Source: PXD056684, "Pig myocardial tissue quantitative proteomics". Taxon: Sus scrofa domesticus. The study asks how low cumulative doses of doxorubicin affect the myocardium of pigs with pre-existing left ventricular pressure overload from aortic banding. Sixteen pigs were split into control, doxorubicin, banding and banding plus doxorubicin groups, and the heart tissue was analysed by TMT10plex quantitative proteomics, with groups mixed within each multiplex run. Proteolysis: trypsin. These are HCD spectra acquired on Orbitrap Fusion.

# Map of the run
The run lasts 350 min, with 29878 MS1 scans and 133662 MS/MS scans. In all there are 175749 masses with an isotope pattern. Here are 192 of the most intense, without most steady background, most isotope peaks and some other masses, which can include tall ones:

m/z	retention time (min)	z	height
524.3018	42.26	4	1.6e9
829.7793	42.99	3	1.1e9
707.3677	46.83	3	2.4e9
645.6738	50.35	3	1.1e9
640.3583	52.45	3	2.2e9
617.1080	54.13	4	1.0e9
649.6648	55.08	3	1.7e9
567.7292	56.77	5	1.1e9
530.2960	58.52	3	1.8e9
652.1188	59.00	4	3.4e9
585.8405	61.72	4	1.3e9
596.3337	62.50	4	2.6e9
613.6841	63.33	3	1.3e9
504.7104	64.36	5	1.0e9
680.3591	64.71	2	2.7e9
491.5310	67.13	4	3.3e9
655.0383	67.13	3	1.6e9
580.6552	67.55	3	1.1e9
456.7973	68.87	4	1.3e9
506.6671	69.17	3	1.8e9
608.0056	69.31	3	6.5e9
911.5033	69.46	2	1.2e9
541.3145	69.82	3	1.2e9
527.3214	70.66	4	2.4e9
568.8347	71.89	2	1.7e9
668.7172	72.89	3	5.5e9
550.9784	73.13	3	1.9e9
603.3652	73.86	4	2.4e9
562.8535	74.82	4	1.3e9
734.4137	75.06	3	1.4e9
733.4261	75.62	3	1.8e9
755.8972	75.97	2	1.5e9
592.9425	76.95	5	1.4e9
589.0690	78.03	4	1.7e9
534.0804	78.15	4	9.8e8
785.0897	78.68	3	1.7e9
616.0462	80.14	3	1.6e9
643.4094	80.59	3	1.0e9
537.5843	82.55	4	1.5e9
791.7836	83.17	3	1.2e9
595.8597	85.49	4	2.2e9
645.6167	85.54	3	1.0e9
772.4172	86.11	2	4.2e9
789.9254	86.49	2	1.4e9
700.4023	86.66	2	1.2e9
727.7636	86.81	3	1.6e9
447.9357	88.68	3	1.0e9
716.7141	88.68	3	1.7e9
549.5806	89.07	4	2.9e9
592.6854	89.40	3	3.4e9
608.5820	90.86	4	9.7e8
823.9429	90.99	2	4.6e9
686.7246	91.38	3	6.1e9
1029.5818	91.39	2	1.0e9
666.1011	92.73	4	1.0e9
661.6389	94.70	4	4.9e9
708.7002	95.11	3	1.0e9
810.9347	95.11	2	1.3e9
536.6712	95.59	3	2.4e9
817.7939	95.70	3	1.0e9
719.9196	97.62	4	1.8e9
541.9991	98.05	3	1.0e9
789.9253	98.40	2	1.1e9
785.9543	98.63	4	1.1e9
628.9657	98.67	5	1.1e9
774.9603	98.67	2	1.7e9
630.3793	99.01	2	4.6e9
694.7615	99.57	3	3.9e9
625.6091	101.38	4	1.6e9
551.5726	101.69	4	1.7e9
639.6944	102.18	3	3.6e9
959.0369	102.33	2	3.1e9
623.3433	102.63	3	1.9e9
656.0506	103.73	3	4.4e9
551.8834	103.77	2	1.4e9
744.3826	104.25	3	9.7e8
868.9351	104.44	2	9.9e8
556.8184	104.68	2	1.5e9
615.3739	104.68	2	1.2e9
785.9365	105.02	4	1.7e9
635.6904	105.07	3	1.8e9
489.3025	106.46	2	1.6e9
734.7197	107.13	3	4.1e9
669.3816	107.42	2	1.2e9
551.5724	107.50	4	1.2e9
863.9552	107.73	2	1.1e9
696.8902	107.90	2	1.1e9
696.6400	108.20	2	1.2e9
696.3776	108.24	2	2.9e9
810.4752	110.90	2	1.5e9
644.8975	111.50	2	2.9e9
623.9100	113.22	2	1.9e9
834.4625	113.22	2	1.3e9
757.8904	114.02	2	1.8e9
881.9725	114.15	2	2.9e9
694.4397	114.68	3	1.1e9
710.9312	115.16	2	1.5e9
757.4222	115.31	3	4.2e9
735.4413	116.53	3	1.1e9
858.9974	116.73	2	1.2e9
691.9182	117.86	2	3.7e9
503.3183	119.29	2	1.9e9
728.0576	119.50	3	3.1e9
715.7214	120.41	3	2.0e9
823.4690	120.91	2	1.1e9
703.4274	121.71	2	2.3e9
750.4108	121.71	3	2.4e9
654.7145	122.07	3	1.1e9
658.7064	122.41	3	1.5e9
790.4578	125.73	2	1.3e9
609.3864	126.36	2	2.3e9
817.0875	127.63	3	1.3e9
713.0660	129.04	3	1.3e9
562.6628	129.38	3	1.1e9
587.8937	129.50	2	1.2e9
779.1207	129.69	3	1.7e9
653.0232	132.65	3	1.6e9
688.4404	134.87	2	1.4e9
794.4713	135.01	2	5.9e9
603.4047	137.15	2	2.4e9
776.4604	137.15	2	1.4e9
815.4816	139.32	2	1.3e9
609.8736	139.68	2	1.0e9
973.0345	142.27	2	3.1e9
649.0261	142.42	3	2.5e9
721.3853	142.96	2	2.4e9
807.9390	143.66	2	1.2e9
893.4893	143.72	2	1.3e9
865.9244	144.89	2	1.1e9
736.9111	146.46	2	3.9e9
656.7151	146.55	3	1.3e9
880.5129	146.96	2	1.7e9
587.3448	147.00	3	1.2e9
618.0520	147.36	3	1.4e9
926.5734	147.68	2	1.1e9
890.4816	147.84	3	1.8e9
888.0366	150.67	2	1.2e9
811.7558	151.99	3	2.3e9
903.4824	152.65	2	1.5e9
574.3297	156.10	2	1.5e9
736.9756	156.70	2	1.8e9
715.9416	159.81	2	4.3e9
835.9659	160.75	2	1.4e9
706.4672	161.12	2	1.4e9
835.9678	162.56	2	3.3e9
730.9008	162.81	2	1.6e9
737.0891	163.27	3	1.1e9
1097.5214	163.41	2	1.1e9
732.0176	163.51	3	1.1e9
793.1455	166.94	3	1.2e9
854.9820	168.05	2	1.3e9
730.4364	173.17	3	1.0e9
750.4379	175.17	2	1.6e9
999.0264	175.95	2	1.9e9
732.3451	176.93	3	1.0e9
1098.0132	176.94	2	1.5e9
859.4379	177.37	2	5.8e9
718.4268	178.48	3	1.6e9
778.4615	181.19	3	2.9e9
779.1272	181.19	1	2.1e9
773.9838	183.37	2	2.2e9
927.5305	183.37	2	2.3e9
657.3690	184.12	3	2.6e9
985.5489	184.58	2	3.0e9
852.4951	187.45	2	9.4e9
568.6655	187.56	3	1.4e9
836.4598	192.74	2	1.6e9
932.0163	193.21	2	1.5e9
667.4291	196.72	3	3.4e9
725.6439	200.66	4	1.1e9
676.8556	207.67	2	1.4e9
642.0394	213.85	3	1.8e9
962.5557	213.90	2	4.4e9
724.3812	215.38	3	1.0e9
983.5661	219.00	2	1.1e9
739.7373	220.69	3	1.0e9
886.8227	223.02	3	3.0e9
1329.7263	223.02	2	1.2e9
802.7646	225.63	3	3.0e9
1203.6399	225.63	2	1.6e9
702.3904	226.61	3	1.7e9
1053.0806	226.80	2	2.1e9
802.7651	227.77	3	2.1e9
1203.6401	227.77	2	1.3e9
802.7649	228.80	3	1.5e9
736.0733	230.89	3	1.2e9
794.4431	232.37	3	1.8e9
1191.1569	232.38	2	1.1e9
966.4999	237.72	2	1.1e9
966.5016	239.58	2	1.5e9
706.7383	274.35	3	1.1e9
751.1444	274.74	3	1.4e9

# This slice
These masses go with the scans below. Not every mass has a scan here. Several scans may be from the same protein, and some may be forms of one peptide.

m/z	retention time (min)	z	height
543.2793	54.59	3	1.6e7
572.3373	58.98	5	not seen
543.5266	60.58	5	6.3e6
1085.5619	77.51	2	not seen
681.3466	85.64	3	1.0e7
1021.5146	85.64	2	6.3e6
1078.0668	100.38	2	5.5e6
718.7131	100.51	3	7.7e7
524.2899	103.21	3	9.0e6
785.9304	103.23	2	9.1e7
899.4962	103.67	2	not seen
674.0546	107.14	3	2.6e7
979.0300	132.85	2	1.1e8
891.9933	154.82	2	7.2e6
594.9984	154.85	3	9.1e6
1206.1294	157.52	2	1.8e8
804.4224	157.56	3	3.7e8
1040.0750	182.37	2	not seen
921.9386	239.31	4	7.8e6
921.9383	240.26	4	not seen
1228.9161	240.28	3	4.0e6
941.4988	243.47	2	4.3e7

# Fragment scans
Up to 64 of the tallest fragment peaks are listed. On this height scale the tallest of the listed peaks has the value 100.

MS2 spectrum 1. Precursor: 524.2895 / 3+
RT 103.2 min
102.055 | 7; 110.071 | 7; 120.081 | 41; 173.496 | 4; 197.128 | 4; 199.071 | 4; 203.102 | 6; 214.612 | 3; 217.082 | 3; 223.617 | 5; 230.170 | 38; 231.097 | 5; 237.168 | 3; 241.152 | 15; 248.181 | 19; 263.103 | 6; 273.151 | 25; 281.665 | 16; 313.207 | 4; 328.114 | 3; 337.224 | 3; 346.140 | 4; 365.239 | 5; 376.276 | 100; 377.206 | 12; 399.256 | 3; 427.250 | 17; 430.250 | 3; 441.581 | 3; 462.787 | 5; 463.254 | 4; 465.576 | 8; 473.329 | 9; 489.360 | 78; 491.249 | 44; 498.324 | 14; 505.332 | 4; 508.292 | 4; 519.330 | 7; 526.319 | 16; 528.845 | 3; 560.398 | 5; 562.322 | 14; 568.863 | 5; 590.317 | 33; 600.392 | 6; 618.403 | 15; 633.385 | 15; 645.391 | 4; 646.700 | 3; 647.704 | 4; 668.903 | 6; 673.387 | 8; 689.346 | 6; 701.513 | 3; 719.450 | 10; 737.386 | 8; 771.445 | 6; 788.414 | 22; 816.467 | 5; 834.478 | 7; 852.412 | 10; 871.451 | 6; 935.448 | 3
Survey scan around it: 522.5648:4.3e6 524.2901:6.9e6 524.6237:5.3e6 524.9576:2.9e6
Putative peptide: [TMT6plex]-M[Oxidation]NVFDTELK[TMT6plex] - secure
From: Sarcoplasmic/endoplasmic reticulum calcium ATPase 2 (ATP2A2, P11607)
Fragment matches:
376.276: y1
489.360: y2
618.403: y3
719.450: y4
834.478: y5
377.206: b1
491.249: b2
590.317: b3
737.386: b4
852.412: b5
600.392: y3-18
816.467: y5-18
427.250: b2-64
526.319: b3-64
673.387: b4-64
788.414: b5-64
935.448: b6-18
463.254: a2
562.322: a3
199.071: internal-DT-18
203.102: internal-TE-28
217.082: internal-DT
231.097: internal-TE
263.103: internal-FD
102.055: imm. E
120.081: imm. F
230.170: whole tag

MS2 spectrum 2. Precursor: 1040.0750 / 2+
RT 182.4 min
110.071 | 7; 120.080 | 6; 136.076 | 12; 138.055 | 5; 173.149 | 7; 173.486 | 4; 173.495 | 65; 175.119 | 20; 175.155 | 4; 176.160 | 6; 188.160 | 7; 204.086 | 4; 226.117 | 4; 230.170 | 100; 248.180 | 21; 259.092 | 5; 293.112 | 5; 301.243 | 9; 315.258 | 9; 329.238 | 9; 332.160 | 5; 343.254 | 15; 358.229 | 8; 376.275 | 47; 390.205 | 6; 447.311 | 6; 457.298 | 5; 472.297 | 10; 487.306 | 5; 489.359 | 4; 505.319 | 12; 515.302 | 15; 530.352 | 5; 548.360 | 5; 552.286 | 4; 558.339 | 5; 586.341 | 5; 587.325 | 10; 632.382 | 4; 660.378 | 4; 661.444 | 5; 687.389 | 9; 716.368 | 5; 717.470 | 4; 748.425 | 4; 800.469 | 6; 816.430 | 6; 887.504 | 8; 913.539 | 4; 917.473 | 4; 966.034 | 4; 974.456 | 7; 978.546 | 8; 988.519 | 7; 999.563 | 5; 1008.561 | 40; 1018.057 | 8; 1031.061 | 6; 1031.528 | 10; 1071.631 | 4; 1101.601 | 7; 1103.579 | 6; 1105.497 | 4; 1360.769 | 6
Putative peptide: [TMT6plex]-VGEATETALTC[Carbamidomethyl]LVEK[TMT6plex] - secure
From: Sarcoplasmic/endoplasmic reticulum calcium ATPase 2 (ATP2A2, P11607) (or a close relative)
Fragment matches:
376.275: y1
505.319: y2
717.470: y4
978.546: y6
329.238: b1
515.302: b3
586.341: b4
687.389: b5
816.430: b6
917.473: b7
988.519: b8
1101.601: b9
301.243: a1
487.306: a3
1031.061: precursor-18^2+
230.170: whole tag

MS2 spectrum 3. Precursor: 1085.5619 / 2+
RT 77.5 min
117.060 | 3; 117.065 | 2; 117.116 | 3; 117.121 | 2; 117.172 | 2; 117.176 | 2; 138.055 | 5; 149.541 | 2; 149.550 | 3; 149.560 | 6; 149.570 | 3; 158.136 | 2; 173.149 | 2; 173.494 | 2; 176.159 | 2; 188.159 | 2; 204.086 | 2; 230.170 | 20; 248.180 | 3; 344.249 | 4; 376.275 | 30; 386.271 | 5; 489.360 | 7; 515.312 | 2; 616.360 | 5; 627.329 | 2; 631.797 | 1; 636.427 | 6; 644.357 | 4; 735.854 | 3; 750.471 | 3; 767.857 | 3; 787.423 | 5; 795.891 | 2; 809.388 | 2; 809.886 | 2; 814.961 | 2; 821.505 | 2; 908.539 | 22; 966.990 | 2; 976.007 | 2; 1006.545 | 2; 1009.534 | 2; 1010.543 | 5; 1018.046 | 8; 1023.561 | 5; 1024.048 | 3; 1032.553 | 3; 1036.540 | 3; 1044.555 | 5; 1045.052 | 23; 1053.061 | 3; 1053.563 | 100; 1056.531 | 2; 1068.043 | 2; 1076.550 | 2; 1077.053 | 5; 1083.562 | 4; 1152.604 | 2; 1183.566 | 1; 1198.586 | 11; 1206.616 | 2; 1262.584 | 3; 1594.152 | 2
Putative peptide: [TMT6plex]-REEM[Oxidation]NLEDSANFIK[TMT6plex] - secure
From: Sarcoplasmic/endoplasmic reticulum calcium ATPase 2 (ATP2A2, P11607)
Fragment matches:
376.275: y1
489.360: y2
636.427: y3
750.471: y4
821.505: y5
908.539: y6
1023.561: y7
1152.604: y8
386.271: b1
515.312: b2
644.357: b3
1262.584: b8
631.797: b8^2+
767.857: b11^2+
1006.545: y7-17
627.329: b3-17
1083.562: b7-64
1198.586: b8-64
616.360: a3
1053.563: precursor-64^2+
1076.550: precursor-18^2+
1077.053: precursor-17^2+
230.170: whole tag

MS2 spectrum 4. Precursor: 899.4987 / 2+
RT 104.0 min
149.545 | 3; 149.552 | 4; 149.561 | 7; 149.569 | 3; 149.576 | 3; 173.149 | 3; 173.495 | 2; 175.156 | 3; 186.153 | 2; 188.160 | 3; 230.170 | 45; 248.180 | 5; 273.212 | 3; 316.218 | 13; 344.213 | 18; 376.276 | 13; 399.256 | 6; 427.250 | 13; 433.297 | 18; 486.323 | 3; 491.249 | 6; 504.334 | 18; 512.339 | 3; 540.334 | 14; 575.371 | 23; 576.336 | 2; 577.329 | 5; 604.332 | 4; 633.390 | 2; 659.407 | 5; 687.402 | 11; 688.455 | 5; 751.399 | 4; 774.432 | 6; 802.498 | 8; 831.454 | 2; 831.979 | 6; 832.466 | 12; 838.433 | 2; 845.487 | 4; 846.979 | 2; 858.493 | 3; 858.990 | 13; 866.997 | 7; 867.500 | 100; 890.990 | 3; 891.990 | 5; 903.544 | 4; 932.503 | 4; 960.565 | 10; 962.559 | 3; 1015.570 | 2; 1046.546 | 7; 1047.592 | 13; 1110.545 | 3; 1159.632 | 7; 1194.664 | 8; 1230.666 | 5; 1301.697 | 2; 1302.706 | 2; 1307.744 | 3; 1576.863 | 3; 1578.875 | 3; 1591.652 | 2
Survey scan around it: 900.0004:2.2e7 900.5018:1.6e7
Putative peptide: [TMT6plex]-NM[Oxidation]LFSGTNIAAGK[TMT6plex] - secure
From: Sarcoplasmic/endoplasmic reticulum calcium ATPase 2 (ATP2A2, P11607)
Fragment matches:
376.276: y1
433.297: y2
504.334: y3
575.371: y4
688.455: y5
802.498: y6
903.544: y7
960.565: y8
1047.592: y9
1194.664: y10
1307.744: y11
344.213: b1
491.249: b2
604.332: b3
751.399: b4
838.433: b5
1110.545: b8
486.323: y3-18
427.250: b2-64
540.334: b3-64
687.402: b4-64
774.432: b5-64
831.454: b6-64
932.503: b7-64
1046.546: b8-64
1159.632: b9-64
1230.666: b10-64
1301.697: b11-64
316.218: a1
576.336: a3
867.500: precursor-64^2+
890.990: precursor-17^2+
230.170: whole tag
1302.706: b11-64 isotope

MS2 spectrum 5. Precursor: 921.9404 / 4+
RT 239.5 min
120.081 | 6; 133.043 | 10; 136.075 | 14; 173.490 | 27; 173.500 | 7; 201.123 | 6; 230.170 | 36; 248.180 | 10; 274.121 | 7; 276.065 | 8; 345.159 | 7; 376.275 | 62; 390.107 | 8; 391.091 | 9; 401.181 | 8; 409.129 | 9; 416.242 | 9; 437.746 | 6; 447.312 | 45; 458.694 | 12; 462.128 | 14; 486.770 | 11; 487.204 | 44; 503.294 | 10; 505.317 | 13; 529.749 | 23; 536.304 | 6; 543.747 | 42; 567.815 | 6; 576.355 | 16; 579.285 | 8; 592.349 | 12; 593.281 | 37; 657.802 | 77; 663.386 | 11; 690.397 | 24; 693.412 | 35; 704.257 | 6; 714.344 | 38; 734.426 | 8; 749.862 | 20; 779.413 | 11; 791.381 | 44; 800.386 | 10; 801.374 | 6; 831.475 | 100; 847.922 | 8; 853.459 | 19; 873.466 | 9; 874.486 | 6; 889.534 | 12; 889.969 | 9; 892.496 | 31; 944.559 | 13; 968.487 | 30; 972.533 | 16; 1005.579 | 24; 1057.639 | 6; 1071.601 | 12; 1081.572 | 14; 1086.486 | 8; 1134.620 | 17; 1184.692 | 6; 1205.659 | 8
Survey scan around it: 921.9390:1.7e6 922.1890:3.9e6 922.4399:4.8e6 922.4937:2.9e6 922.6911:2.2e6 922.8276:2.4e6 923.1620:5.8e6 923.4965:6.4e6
Putative peptide: [TMT6plex]-C[Carbamidomethyl]HQ[Ammonia-loss]YDGLVELATIC[Carbamidomethyl]ALC[Carbamidomethyl]NDSALDYNEAK[TMT6plex] - favoured
From: Sarcoplasmic/endoplasmic reticulum calcium ATPase 2 (ATP2A2, P11607), if the peptide is right
Fragment matches:
376.275: y1
447.312: y2
576.355: y3
690.397: y4
853.459: y5
968.487: y6
1081.572: y7
401.181: b4^2+
458.694: b5^2+
487.204: b6^2+
1086.486: b7
543.747: b7^2+
593.281: b8^2+
657.802: b9^2+
714.344: b10^2+
749.862: b11^2+
800.386: b12^2+
791.381: b12-18^2+
847.922: b13-18^2+
274.121: internal-IC[Carbamidomethyl]
345.159: internal-IC[Carbamidomethyl]A
390.107: internal-C[Carbamidomethyl]ND
133.043: imm. C(cam)
136.075: imm. Y
230.170: whole tag

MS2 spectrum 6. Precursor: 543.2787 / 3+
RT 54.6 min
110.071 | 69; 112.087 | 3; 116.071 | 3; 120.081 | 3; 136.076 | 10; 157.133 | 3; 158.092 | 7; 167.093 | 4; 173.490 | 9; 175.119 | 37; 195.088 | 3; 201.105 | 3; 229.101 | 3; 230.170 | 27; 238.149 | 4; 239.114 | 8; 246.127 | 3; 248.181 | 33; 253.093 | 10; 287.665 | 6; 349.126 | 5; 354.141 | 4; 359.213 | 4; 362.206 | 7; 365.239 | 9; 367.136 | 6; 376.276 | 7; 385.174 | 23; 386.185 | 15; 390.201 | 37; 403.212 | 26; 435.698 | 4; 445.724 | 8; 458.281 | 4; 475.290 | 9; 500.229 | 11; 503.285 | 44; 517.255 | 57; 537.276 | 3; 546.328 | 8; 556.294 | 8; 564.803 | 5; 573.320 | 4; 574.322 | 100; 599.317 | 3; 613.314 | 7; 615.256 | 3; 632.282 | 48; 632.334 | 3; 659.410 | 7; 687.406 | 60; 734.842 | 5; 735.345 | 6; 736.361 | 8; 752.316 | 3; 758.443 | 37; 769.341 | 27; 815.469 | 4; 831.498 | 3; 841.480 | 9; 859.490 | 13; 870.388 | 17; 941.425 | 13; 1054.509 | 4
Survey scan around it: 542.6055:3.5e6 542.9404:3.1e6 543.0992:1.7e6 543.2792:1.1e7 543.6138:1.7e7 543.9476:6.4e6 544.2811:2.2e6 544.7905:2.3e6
Putative peptide: [TMT6plex]-C[Carbamidomethyl]LALATHDNPMR - secure
From: Sarcoplasmic/endoplasmic reticulum calcium ATPase 2 (ATP2A2, P11607)
Fragment matches:
175.119: y1
403.212: y3
517.255: y4
632.282: y5
769.341: y6
385.174: y6^2+
870.388: y7
435.698: y7^2+
941.425: y8
1054.509: y9
390.201: b1
503.285: b2
574.322: b3
687.406: b4
758.443: b5
859.490: b6
556.294: b8^2+
613.314: b9^2+
158.092: y1-17
386.185: y3-17
500.229: y4-17
615.256: y5-17
752.316: y6-17
841.480: b6-18
362.206: a1
475.290: a2
546.328: a3
659.410: a4
831.498: a6
537.276: precursor-18^3+
201.105: internal-PM-28
229.101: internal-PM
239.114: internal-TH
253.093: internal-HD
354.141: internal-THD
367.136: internal-HDN
110.071: imm. H
112.087: imm. R-17
230.170: whole tag

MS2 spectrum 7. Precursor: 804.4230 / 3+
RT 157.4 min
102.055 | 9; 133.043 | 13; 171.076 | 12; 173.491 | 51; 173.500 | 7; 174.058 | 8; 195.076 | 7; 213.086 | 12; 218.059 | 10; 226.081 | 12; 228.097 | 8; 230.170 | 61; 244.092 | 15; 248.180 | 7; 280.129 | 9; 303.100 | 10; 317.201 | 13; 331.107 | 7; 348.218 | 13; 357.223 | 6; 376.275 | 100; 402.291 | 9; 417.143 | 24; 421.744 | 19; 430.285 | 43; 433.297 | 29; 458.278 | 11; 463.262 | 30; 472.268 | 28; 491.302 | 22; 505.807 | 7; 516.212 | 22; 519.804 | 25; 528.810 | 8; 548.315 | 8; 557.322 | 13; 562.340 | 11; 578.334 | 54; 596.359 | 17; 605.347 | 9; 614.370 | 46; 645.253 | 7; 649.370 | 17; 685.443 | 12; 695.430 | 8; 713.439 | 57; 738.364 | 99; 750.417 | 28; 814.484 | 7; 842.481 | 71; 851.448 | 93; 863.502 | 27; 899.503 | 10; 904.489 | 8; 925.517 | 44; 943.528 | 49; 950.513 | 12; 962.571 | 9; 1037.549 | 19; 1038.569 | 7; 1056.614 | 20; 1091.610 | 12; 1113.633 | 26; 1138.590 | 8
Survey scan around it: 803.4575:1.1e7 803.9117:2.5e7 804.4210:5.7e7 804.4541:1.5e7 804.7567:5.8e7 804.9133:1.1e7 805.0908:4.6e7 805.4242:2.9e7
Putative peptide: [TMT6plex]-SLPSVETLGC[Carbamidomethyl]TSVIC[Carbamidomethyl]SDK[TMT6plex] - secure
From: Sarcoplasmic/endoplasmic reticulum calcium ATPase 2 (ATP2A2, P11607) (or a close relative)
Fragment matches:
376.275: y1
491.302: y2
578.334: y3
738.364: y4
851.448: y5
950.513: y6
1037.549: y7
1138.590: y8
317.201: b1
430.285: b2
614.370: b4
713.439: b5
842.481: b6
943.528: b7
1056.614: b8
1113.633: b9
596.359: b4-18
695.430: b5-18
925.517: b7-18
402.291: a2
685.443: a5
814.484: a6
218.059: internal-GC[Carbamidomethyl]
102.055: imm. E
133.043: imm. C(cam)
230.170: whole tag

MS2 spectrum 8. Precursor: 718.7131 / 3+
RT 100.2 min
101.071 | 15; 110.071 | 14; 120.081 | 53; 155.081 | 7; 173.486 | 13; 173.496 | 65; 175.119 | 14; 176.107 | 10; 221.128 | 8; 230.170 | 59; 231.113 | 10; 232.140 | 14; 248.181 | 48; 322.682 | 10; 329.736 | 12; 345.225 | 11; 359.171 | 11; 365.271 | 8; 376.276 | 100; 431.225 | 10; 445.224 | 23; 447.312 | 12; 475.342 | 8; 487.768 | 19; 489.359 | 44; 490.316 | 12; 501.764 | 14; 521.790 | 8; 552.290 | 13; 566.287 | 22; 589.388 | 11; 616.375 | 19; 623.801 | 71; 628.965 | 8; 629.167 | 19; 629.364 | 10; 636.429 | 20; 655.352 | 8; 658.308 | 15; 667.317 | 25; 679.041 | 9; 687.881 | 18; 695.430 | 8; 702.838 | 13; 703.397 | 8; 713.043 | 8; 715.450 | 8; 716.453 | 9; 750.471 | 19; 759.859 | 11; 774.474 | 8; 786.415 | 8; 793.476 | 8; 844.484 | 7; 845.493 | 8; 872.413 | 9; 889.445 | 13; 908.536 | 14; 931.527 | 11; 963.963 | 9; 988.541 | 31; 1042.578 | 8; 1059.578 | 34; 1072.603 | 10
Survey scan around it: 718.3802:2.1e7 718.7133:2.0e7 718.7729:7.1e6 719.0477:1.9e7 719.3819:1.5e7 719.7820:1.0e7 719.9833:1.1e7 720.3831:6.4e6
Against scan 3, this peptide measures about 15.99 Da lighter. The peaks in common include that scan's y1, y2, y3, y4 and y6. Moved by the same mass, divided by the ion's charge: that scan's b8^2+ to 623.801, b11^2+ to 759.859.
Putative peptide: [TMT6plex]-REEMNLEDSANFIK[TMT6plex] - secure
From: Sarcoplasmic/endoplasmic reticulum calcium ATPase 2 (ATP2A2, P11607)
Fragment matches:
376.276: y1
489.359: y2
636.429: y3
750.471: y4
908.536: y6
322.682: b3^2+
889.445: b5
445.224: b5^2+
501.764: b6^2+
566.287: b7^2+
623.801: b8^2+
667.317: b9^2+
702.838: b10^2+
759.859: b11^2+
872.413: b5-17
658.308: b9-18^2+
713.043: precursor-17^3+
120.081: imm. F
230.170: whole tag

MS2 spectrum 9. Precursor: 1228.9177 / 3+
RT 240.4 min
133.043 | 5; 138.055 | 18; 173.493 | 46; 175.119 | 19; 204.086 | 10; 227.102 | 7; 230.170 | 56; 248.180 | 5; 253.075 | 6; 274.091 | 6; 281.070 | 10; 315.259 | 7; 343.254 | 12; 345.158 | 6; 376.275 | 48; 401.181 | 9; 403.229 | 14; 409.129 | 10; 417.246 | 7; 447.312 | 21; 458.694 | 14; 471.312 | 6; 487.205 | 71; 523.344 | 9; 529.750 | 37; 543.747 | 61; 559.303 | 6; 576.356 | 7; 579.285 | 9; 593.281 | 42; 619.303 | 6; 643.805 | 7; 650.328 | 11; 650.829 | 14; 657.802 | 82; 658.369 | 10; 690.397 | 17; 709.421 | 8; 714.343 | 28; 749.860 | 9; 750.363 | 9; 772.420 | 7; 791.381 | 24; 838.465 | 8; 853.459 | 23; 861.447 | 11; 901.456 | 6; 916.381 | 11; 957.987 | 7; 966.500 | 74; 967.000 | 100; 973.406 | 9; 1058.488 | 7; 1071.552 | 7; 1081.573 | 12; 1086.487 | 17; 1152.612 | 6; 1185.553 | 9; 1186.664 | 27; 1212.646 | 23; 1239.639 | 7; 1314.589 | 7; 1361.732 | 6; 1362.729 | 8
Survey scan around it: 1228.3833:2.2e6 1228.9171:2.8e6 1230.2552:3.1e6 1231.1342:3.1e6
Putative peptide: [TMT6plex]-C[Carbamidomethyl]HQ[Ammonia-loss]YDGLVELATIC[Carbamidomethyl]ALC[Carbamidomethyl]NDSALDYNEAK[TMT6plex] - favoured
From: Sarcoplasmic/endoplasmic reticulum calcium ATPase 2 (ATP2A2, P11607), if the peptide is right
Fragment matches:
376.275: y1
447.312: y2
576.356: y3
690.397: y4
853.459: y5
1081.573: y7
1152.612: y8
1239.639: y9
401.181: b4^2+
916.381: b5
458.694: b5^2+
973.406: b6
487.205: b6^2+
1086.487: b7
543.747: b7^2+
1185.553: b8
593.281: b8^2+
1314.589: b9
657.802: b9^2+
714.343: b10^2+
749.860: b11^2+
791.381: b12-18^2+
1058.488: a7
345.158: internal-IC[Carbamidomethyl]A
133.043: imm. C(cam)
230.170: whole tag
750.363: b11^2+ isotope

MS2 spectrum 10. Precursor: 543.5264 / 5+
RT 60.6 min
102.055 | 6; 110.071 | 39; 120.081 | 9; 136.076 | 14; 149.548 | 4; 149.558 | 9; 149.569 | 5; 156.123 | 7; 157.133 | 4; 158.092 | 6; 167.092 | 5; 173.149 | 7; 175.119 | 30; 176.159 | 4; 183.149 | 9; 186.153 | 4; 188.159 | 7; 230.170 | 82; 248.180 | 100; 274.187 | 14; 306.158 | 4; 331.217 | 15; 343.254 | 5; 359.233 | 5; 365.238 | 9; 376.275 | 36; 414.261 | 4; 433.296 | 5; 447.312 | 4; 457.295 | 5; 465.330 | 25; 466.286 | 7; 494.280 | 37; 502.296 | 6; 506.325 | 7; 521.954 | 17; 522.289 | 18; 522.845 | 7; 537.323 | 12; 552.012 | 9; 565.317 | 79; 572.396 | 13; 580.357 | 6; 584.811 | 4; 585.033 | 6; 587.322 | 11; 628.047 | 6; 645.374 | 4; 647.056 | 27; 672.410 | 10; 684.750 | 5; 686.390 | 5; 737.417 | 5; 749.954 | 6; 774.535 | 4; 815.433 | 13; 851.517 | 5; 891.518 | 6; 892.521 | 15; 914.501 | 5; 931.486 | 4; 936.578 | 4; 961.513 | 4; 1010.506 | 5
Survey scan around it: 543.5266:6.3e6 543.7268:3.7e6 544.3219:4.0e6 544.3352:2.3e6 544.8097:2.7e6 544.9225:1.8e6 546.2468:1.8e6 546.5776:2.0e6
Putative peptide: [TMT6plex]-TYAPIGEVHK[TMT6plex]DDK[TMT6plex]PVK[TMT6plex] - secure
From: Sarcoplasmic/endoplasmic reticulum calcium ATPase 2 (ATP2A2, P11607)
Fragment matches:
376.275: y1
572.396: y3
465.330: y4^2+
522.845: y5^2+
580.357: y6^2+
506.325: y7^3+
552.012: y8^3+
585.033: y9^3+
628.047: y10^3+
647.056: y11^3+
684.750: y12^3+
331.217: b1
494.280: b2
565.317: b3
961.513: b7
466.286: a2
537.323: a3
102.055: imm. E
110.071: imm. H
136.076: imm. Y
230.170: whole tag

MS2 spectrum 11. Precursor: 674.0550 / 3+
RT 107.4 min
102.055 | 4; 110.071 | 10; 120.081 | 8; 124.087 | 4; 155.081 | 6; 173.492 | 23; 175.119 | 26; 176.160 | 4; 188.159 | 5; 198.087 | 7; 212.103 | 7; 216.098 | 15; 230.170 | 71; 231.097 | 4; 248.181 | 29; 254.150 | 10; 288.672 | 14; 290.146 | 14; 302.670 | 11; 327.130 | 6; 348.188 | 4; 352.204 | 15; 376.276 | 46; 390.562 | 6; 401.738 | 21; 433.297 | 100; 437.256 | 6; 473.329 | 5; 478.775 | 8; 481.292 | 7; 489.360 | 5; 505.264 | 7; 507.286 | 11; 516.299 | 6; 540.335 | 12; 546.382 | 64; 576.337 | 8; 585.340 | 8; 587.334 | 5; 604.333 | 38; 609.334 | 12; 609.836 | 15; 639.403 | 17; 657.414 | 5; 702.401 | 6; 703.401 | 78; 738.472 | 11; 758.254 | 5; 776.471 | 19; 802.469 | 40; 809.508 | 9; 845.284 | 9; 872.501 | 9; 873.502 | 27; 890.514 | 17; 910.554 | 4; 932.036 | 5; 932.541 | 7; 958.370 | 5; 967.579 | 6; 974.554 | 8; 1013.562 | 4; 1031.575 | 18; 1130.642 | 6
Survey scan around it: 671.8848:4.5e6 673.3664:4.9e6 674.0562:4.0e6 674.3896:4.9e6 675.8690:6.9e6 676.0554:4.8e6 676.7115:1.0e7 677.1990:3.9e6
Putative peptide: [TMT6plex]-AM[Oxidation]GVVVATGVNTEIGK[TMT6plex] - secure
From: Sarcoplasmic/endoplasmic reticulum calcium ATPase 2 (ATP2A2, P11607)
Fragment matches:
376.276: y1
433.297: y2
546.382: y3
776.471: y5
890.514: y6
505.264: b3
604.333: b4
703.401: b5
802.469: b6
873.502: b7
974.554: b8
1031.575: b9
1130.642: b10
657.414: y4-18
872.501: y6-18
540.335: b4-64
639.403: b5-64
738.472: b6-64
809.508: b7-64
910.554: b8-64
967.579: b9-64
1013.562: b9-18
576.337: a4
198.087: internal-NT-18
216.098: internal-NT
231.097: internal-TE
102.055: imm. E
230.170: whole tag

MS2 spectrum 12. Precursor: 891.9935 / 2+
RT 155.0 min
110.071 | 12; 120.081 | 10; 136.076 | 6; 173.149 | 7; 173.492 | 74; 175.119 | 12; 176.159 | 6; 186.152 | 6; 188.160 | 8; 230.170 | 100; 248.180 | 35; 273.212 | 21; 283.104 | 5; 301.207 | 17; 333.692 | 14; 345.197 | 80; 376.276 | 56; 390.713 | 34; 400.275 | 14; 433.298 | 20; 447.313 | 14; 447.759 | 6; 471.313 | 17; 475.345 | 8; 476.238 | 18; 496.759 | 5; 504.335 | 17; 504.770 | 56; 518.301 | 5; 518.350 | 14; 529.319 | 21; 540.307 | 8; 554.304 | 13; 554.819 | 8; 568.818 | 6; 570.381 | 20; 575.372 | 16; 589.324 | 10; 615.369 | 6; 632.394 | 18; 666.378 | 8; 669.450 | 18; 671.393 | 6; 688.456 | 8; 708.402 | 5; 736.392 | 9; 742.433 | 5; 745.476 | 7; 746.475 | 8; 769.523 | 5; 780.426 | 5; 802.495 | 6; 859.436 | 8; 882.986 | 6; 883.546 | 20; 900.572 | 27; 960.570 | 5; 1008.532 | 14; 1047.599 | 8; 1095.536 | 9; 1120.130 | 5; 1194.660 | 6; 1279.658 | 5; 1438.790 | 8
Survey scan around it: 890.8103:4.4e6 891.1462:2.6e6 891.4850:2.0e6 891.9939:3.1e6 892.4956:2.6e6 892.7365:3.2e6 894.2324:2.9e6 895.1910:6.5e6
Compared with scan 4, this peptide measures about 15.01 Da lighter. The peaks in common include scan 4's y2, y3, y4, y5, y6, y8, y9 and y10. Moved by the same mass: that scan's b2 to 476.238, b3 to 589.324, b4 to 736.392, b8 to 1095.536.
Putative peptide: [TMT6plex]-N[Deamidated]MLFSGTNIAAGK[TMT6plex] - secure
From: Sarcoplasmic/endoplasmic reticulum calcium ATPase 2 (ATP2A2, P11607)
Fragment matches:
376.276: y1
433.298: y2
504.335: y3
575.372: y4
688.456: y5
802.495: y6
960.570: y8
1047.599: y9
1194.660: y10
1438.790: y12
345.197: b1
476.238: b2
589.324: b3
736.392: b4
1095.536: b8
1279.658: b10
882.986: precursor-18^2+
120.081: imm. F
230.170: whole tag

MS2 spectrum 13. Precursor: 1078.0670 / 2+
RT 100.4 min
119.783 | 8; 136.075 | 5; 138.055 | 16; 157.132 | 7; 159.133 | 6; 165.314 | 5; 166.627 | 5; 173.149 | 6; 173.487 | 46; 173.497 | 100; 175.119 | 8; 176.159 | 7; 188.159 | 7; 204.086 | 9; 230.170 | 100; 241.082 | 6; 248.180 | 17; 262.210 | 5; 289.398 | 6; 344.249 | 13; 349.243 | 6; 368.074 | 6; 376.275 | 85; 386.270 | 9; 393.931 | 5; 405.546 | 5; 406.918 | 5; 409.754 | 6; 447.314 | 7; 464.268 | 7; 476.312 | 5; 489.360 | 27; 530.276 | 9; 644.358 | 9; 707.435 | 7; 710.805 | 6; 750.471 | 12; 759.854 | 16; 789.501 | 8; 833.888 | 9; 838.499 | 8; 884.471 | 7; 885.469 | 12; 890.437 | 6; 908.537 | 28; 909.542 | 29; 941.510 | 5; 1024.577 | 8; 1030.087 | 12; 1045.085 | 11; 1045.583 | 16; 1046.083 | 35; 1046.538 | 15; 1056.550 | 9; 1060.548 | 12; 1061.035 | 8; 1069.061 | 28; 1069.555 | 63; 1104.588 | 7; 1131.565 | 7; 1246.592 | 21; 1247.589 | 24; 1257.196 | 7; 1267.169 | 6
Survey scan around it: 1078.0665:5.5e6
Putative peptide: [TMT6plex]-REEMNLEDSANFIK[TMT6plex] at M+1 - secure
From: Sarcoplasmic/endoplasmic reticulum calcium ATPase 2 (ATP2A2, P11607)
Fragment matches:
376.275: y1
489.360: y2
750.471: y4
908.537: y6
386.270: b1
644.358: b3
1131.565: b7
1246.592: b8
759.854: b11^2+
1069.061: precursor-17^2+
230.170: whole tag
909.542: y6 isotope
1069.555: precursor-17^2+ isotope
1247.589: b8 isotope

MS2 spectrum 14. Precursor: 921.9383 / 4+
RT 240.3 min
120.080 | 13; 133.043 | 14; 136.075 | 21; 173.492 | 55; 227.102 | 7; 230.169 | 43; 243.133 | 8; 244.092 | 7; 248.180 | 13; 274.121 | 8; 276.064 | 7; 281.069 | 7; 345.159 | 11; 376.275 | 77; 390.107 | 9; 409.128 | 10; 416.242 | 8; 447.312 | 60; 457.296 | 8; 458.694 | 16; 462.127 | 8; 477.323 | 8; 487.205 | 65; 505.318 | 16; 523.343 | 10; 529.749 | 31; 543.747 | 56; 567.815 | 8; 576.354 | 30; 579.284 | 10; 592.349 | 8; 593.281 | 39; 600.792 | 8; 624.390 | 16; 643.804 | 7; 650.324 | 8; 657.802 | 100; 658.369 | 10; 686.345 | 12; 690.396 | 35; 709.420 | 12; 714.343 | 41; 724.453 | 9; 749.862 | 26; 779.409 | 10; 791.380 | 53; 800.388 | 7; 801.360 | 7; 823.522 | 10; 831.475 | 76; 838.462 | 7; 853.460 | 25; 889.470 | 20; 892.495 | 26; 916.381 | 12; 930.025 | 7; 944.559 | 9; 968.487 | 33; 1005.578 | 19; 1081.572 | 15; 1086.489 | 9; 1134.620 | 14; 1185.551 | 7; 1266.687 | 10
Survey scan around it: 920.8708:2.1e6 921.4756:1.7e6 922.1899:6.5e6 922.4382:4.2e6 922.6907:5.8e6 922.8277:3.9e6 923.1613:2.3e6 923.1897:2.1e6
Putative peptide: [TMT6plex]-C[Carbamidomethyl]HQ[Ammonia-loss]YDGLVELATIC[Carbamidomethyl]ALC[Carbamidomethyl]NDSALDYNEAK[TMT6plex] - favoured
From: Sarcoplasmic/endoplasmic reticulum calcium ATPase 2 (ATP2A2, P11607), if the peptide is right
Fragment matches:
376.275: y1
447.312: y2
576.354: y3
690.396: y4
853.460: y5
968.487: y6
1081.572: y7
801.360: b4
916.381: b5
458.694: b5^2+
487.205: b6^2+
1086.489: b7
543.747: b7^2+
1185.551: b8
593.281: b8^2+
657.802: b9^2+
714.343: b10^2+
749.862: b11^2+
800.388: b12^2+
791.380: b12-18^2+
243.133: internal-EL
244.092: internal-NE
274.121: internal-IC[Carbamidomethyl]
345.159: internal-IC[Carbamidomethyl]A
390.107: internal-C[Carbamidomethyl]ND
133.043: imm. C(cam)
136.075: imm. Y
230.169: whole tag

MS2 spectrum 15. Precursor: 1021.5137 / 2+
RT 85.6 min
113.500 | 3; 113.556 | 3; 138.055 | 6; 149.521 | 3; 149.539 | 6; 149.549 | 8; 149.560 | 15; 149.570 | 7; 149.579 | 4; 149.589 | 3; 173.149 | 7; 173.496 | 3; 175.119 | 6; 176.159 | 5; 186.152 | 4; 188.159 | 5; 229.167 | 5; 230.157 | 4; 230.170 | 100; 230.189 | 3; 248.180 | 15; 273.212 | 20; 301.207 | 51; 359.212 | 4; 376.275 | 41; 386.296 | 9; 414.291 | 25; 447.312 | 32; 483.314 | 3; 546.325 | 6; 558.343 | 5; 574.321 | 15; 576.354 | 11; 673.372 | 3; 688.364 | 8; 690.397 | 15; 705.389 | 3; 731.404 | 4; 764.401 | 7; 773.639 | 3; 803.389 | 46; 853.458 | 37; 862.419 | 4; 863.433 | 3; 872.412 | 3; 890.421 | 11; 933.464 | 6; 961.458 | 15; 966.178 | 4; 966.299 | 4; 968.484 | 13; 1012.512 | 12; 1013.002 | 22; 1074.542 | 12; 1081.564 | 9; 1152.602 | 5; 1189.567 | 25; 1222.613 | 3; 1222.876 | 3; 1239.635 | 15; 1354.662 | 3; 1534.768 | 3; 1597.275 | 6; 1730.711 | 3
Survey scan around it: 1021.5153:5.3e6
Putative peptide: [TMT6plex]-ALC[Carbamidomethyl]NDSALDYNEAK[TMT6plex] - secure
From: Sarcoplasmic/endoplasmic reticulum calcium ATPase 2 (ATP2A2, P11607) (or a close relative)
Fragment matches:
376.275: y1
447.312: y2
576.354: y3
690.397: y4
853.458: y5
968.484: y6
1081.564: y7
1152.602: y8
1239.635: y9
1354.662: y10
301.207: b1
414.291: b2
574.321: b3
688.364: b4
803.389: b5
890.421: b6
961.458: b7
1074.542: b8
1189.567: b9
558.343: y3-18
673.372: y4-17
1222.613: y9-17
872.412: b6-18
273.212: a1
386.296: a2
546.325: a3
933.464: a7
1012.512: precursor-18^2+
1013.002: precursor-17^2+
230.170: whole tag

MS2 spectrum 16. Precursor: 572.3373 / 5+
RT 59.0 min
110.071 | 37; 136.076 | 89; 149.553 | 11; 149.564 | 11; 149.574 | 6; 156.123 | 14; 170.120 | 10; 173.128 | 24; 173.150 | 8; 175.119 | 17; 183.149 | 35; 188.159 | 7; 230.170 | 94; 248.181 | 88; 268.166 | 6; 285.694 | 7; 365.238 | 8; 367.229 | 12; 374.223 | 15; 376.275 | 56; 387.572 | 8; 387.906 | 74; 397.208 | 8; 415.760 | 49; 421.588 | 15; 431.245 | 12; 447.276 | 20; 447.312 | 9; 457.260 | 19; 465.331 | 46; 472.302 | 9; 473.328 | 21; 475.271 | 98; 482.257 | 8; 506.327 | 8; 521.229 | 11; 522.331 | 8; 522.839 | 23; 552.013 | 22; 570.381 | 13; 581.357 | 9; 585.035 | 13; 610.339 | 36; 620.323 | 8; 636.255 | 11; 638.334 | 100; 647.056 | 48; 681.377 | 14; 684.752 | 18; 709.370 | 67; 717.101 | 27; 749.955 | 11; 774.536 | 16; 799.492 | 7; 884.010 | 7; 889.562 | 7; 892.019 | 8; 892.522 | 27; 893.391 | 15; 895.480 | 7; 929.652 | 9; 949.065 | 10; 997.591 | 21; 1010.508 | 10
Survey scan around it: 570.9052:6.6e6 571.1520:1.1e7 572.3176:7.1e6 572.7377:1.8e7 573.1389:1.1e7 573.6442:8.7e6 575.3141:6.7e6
Relative to scan 10, the neutral mass is about 144.05 Da heavier. Recurring here: that scan's y1, y4^2+, y5^2+, y7^3+, y8^3+, y9^3+, y11^3+ and y12^3+. Moved by the same mass: scan 10's b1 to 475.271 (b3 here), b2 to 638.334 (b4 here), b3 to 709.370 (b5 here).
Putative peptide: [TMT6plex]-GSTYAPIGEVHK[TMT6plex]DDK[TMT6plex]PVK[TMT6plex] - secure
From: Sarcoplasmic/endoplasmic reticulum calcium ATPase 2 (ATP2A2, P11607)
Fragment matches:
376.275: y1
929.652: y4
465.331: y4^2+
522.839: y5^2+
506.327: y7^3+
552.013: y8^3+
585.035: y9^3+
647.056: y11^3+
684.752: y12^3+
717.101: y13^3+
374.223: b2
475.271: b3
638.334: b4
709.370: b5
457.260: b3-18
620.323: b4-18
447.276: a3
610.339: a4
681.377: a5
268.166: internal-PIG
397.208: internal-PIGE
110.071: imm. H
136.076: imm. Y
230.170: whole tag

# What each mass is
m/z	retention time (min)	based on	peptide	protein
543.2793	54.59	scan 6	[TMT6plex]-C[Carbamidomethyl]LALATHDNPMR	ATP2A2
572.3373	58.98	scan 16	[TMT6plex]-GSTYAPIGEVHK[TMT6plex]DDK[TMT6plex]PVK[TMT6plex]	ATP2A2
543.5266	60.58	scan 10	[TMT6plex]-TYAPIGEVHK[TMT6plex]DDK[TMT6plex]PVK[TMT6plex]	ATP2A2
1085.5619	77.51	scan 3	[TMT6plex]-REEM[Oxidation]NLEDSANFIK[TMT6plex]	ATP2A2
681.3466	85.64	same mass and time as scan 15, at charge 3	[TMT6plex]-ALC[Carbamidomethyl]NDSALDYNEAK[TMT6plex]	ATP2A2 (or a close relative)
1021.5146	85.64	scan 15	[TMT6plex]-ALC[Carbamidomethyl]NDSALDYNEAK[TMT6plex]	ATP2A2 (or a close relative)
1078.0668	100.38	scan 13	[TMT6plex]-REEMNLEDSANFIK[TMT6plex] at M+1	ATP2A2
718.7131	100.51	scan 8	[TMT6plex]-REEMNLEDSANFIK[TMT6plex]	ATP2A2
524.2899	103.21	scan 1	[TMT6plex]-M[Oxidation]NVFDTELK[TMT6plex]	ATP2A2
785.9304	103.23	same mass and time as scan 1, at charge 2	[TMT6plex]-M[Oxidation]NVFDTELK[TMT6plex]	ATP2A2
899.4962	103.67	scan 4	[TMT6plex]-NM[Oxidation]LFSGTNIAAGK[TMT6plex]	ATP2A2
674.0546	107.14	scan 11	[TMT6plex]-AM[Oxidation]GVVVATGVNTEIGK[TMT6plex]	ATP2A2
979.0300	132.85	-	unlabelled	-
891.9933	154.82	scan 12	[TMT6plex]-N[Deamidated]MLFSGTNIAAGK[TMT6plex]	ATP2A2
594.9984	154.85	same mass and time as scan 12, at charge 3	[TMT6plex]-N[Deamidated]MLFSGTNIAAGK[TMT6plex]	ATP2A2
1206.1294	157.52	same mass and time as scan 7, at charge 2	[TMT6plex]-SLPSVETLGC[Carbamidomethyl]TSVIC[Carbamidomethyl]SDK[TMT6plex]	ATP2A2 (or a close relative)
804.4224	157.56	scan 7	[TMT6plex]-SLPSVETLGC[Carbamidomethyl]TSVIC[Carbamidomethyl]SDK[TMT6plex]	ATP2A2 (or a close relative)
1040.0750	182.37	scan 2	[TMT6plex]-VGEATETALTC[Carbamidomethyl]LVEK[TMT6plex]	ATP2A2 (or a close relative)
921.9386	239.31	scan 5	[TMT6plex]-C[Carbamidomethyl]HQ[Ammonia-loss]YDGLVELATIC[Carbamidomethyl]ALC[Carbamidomethyl]NDSALDYNEAK[TMT6plex] (uncertain)	ATP2A2, if the peptide is right
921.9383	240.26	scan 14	[TMT6plex]-C[Carbamidomethyl]HQ[Ammonia-loss]YDGLVELATIC[Carbamidomethyl]ALC[Carbamidomethyl]NDSALDYNEAK[TMT6plex] (uncertain)	ATP2A2, if the peptide is right
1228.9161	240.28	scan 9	[TMT6plex]-C[Carbamidomethyl]HQ[Ammonia-loss]YDGLVELATIC[Carbamidomethyl]ALC[Carbamidomethyl]NDSALDYNEAK[TMT6plex] (uncertain)	ATP2A2, if the peptide is right
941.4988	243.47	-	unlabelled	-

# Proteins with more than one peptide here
- Scans 1, 2, 3, 4, 6, 7, 8, 10, 11, 12, 13, 15 and 16: 10 peptides of Sarcoplasmic/endoplasmic reticulum calcium ATPase 2 (ATP2A2, P11607). These scans cover residues 206-234, 335-352, 386-403, 418-431, 437-460 and 560-585 of its 1042 residues. 3 of the peptides could also come from a close relative. Scans 5, 9 and 14 may belong here too.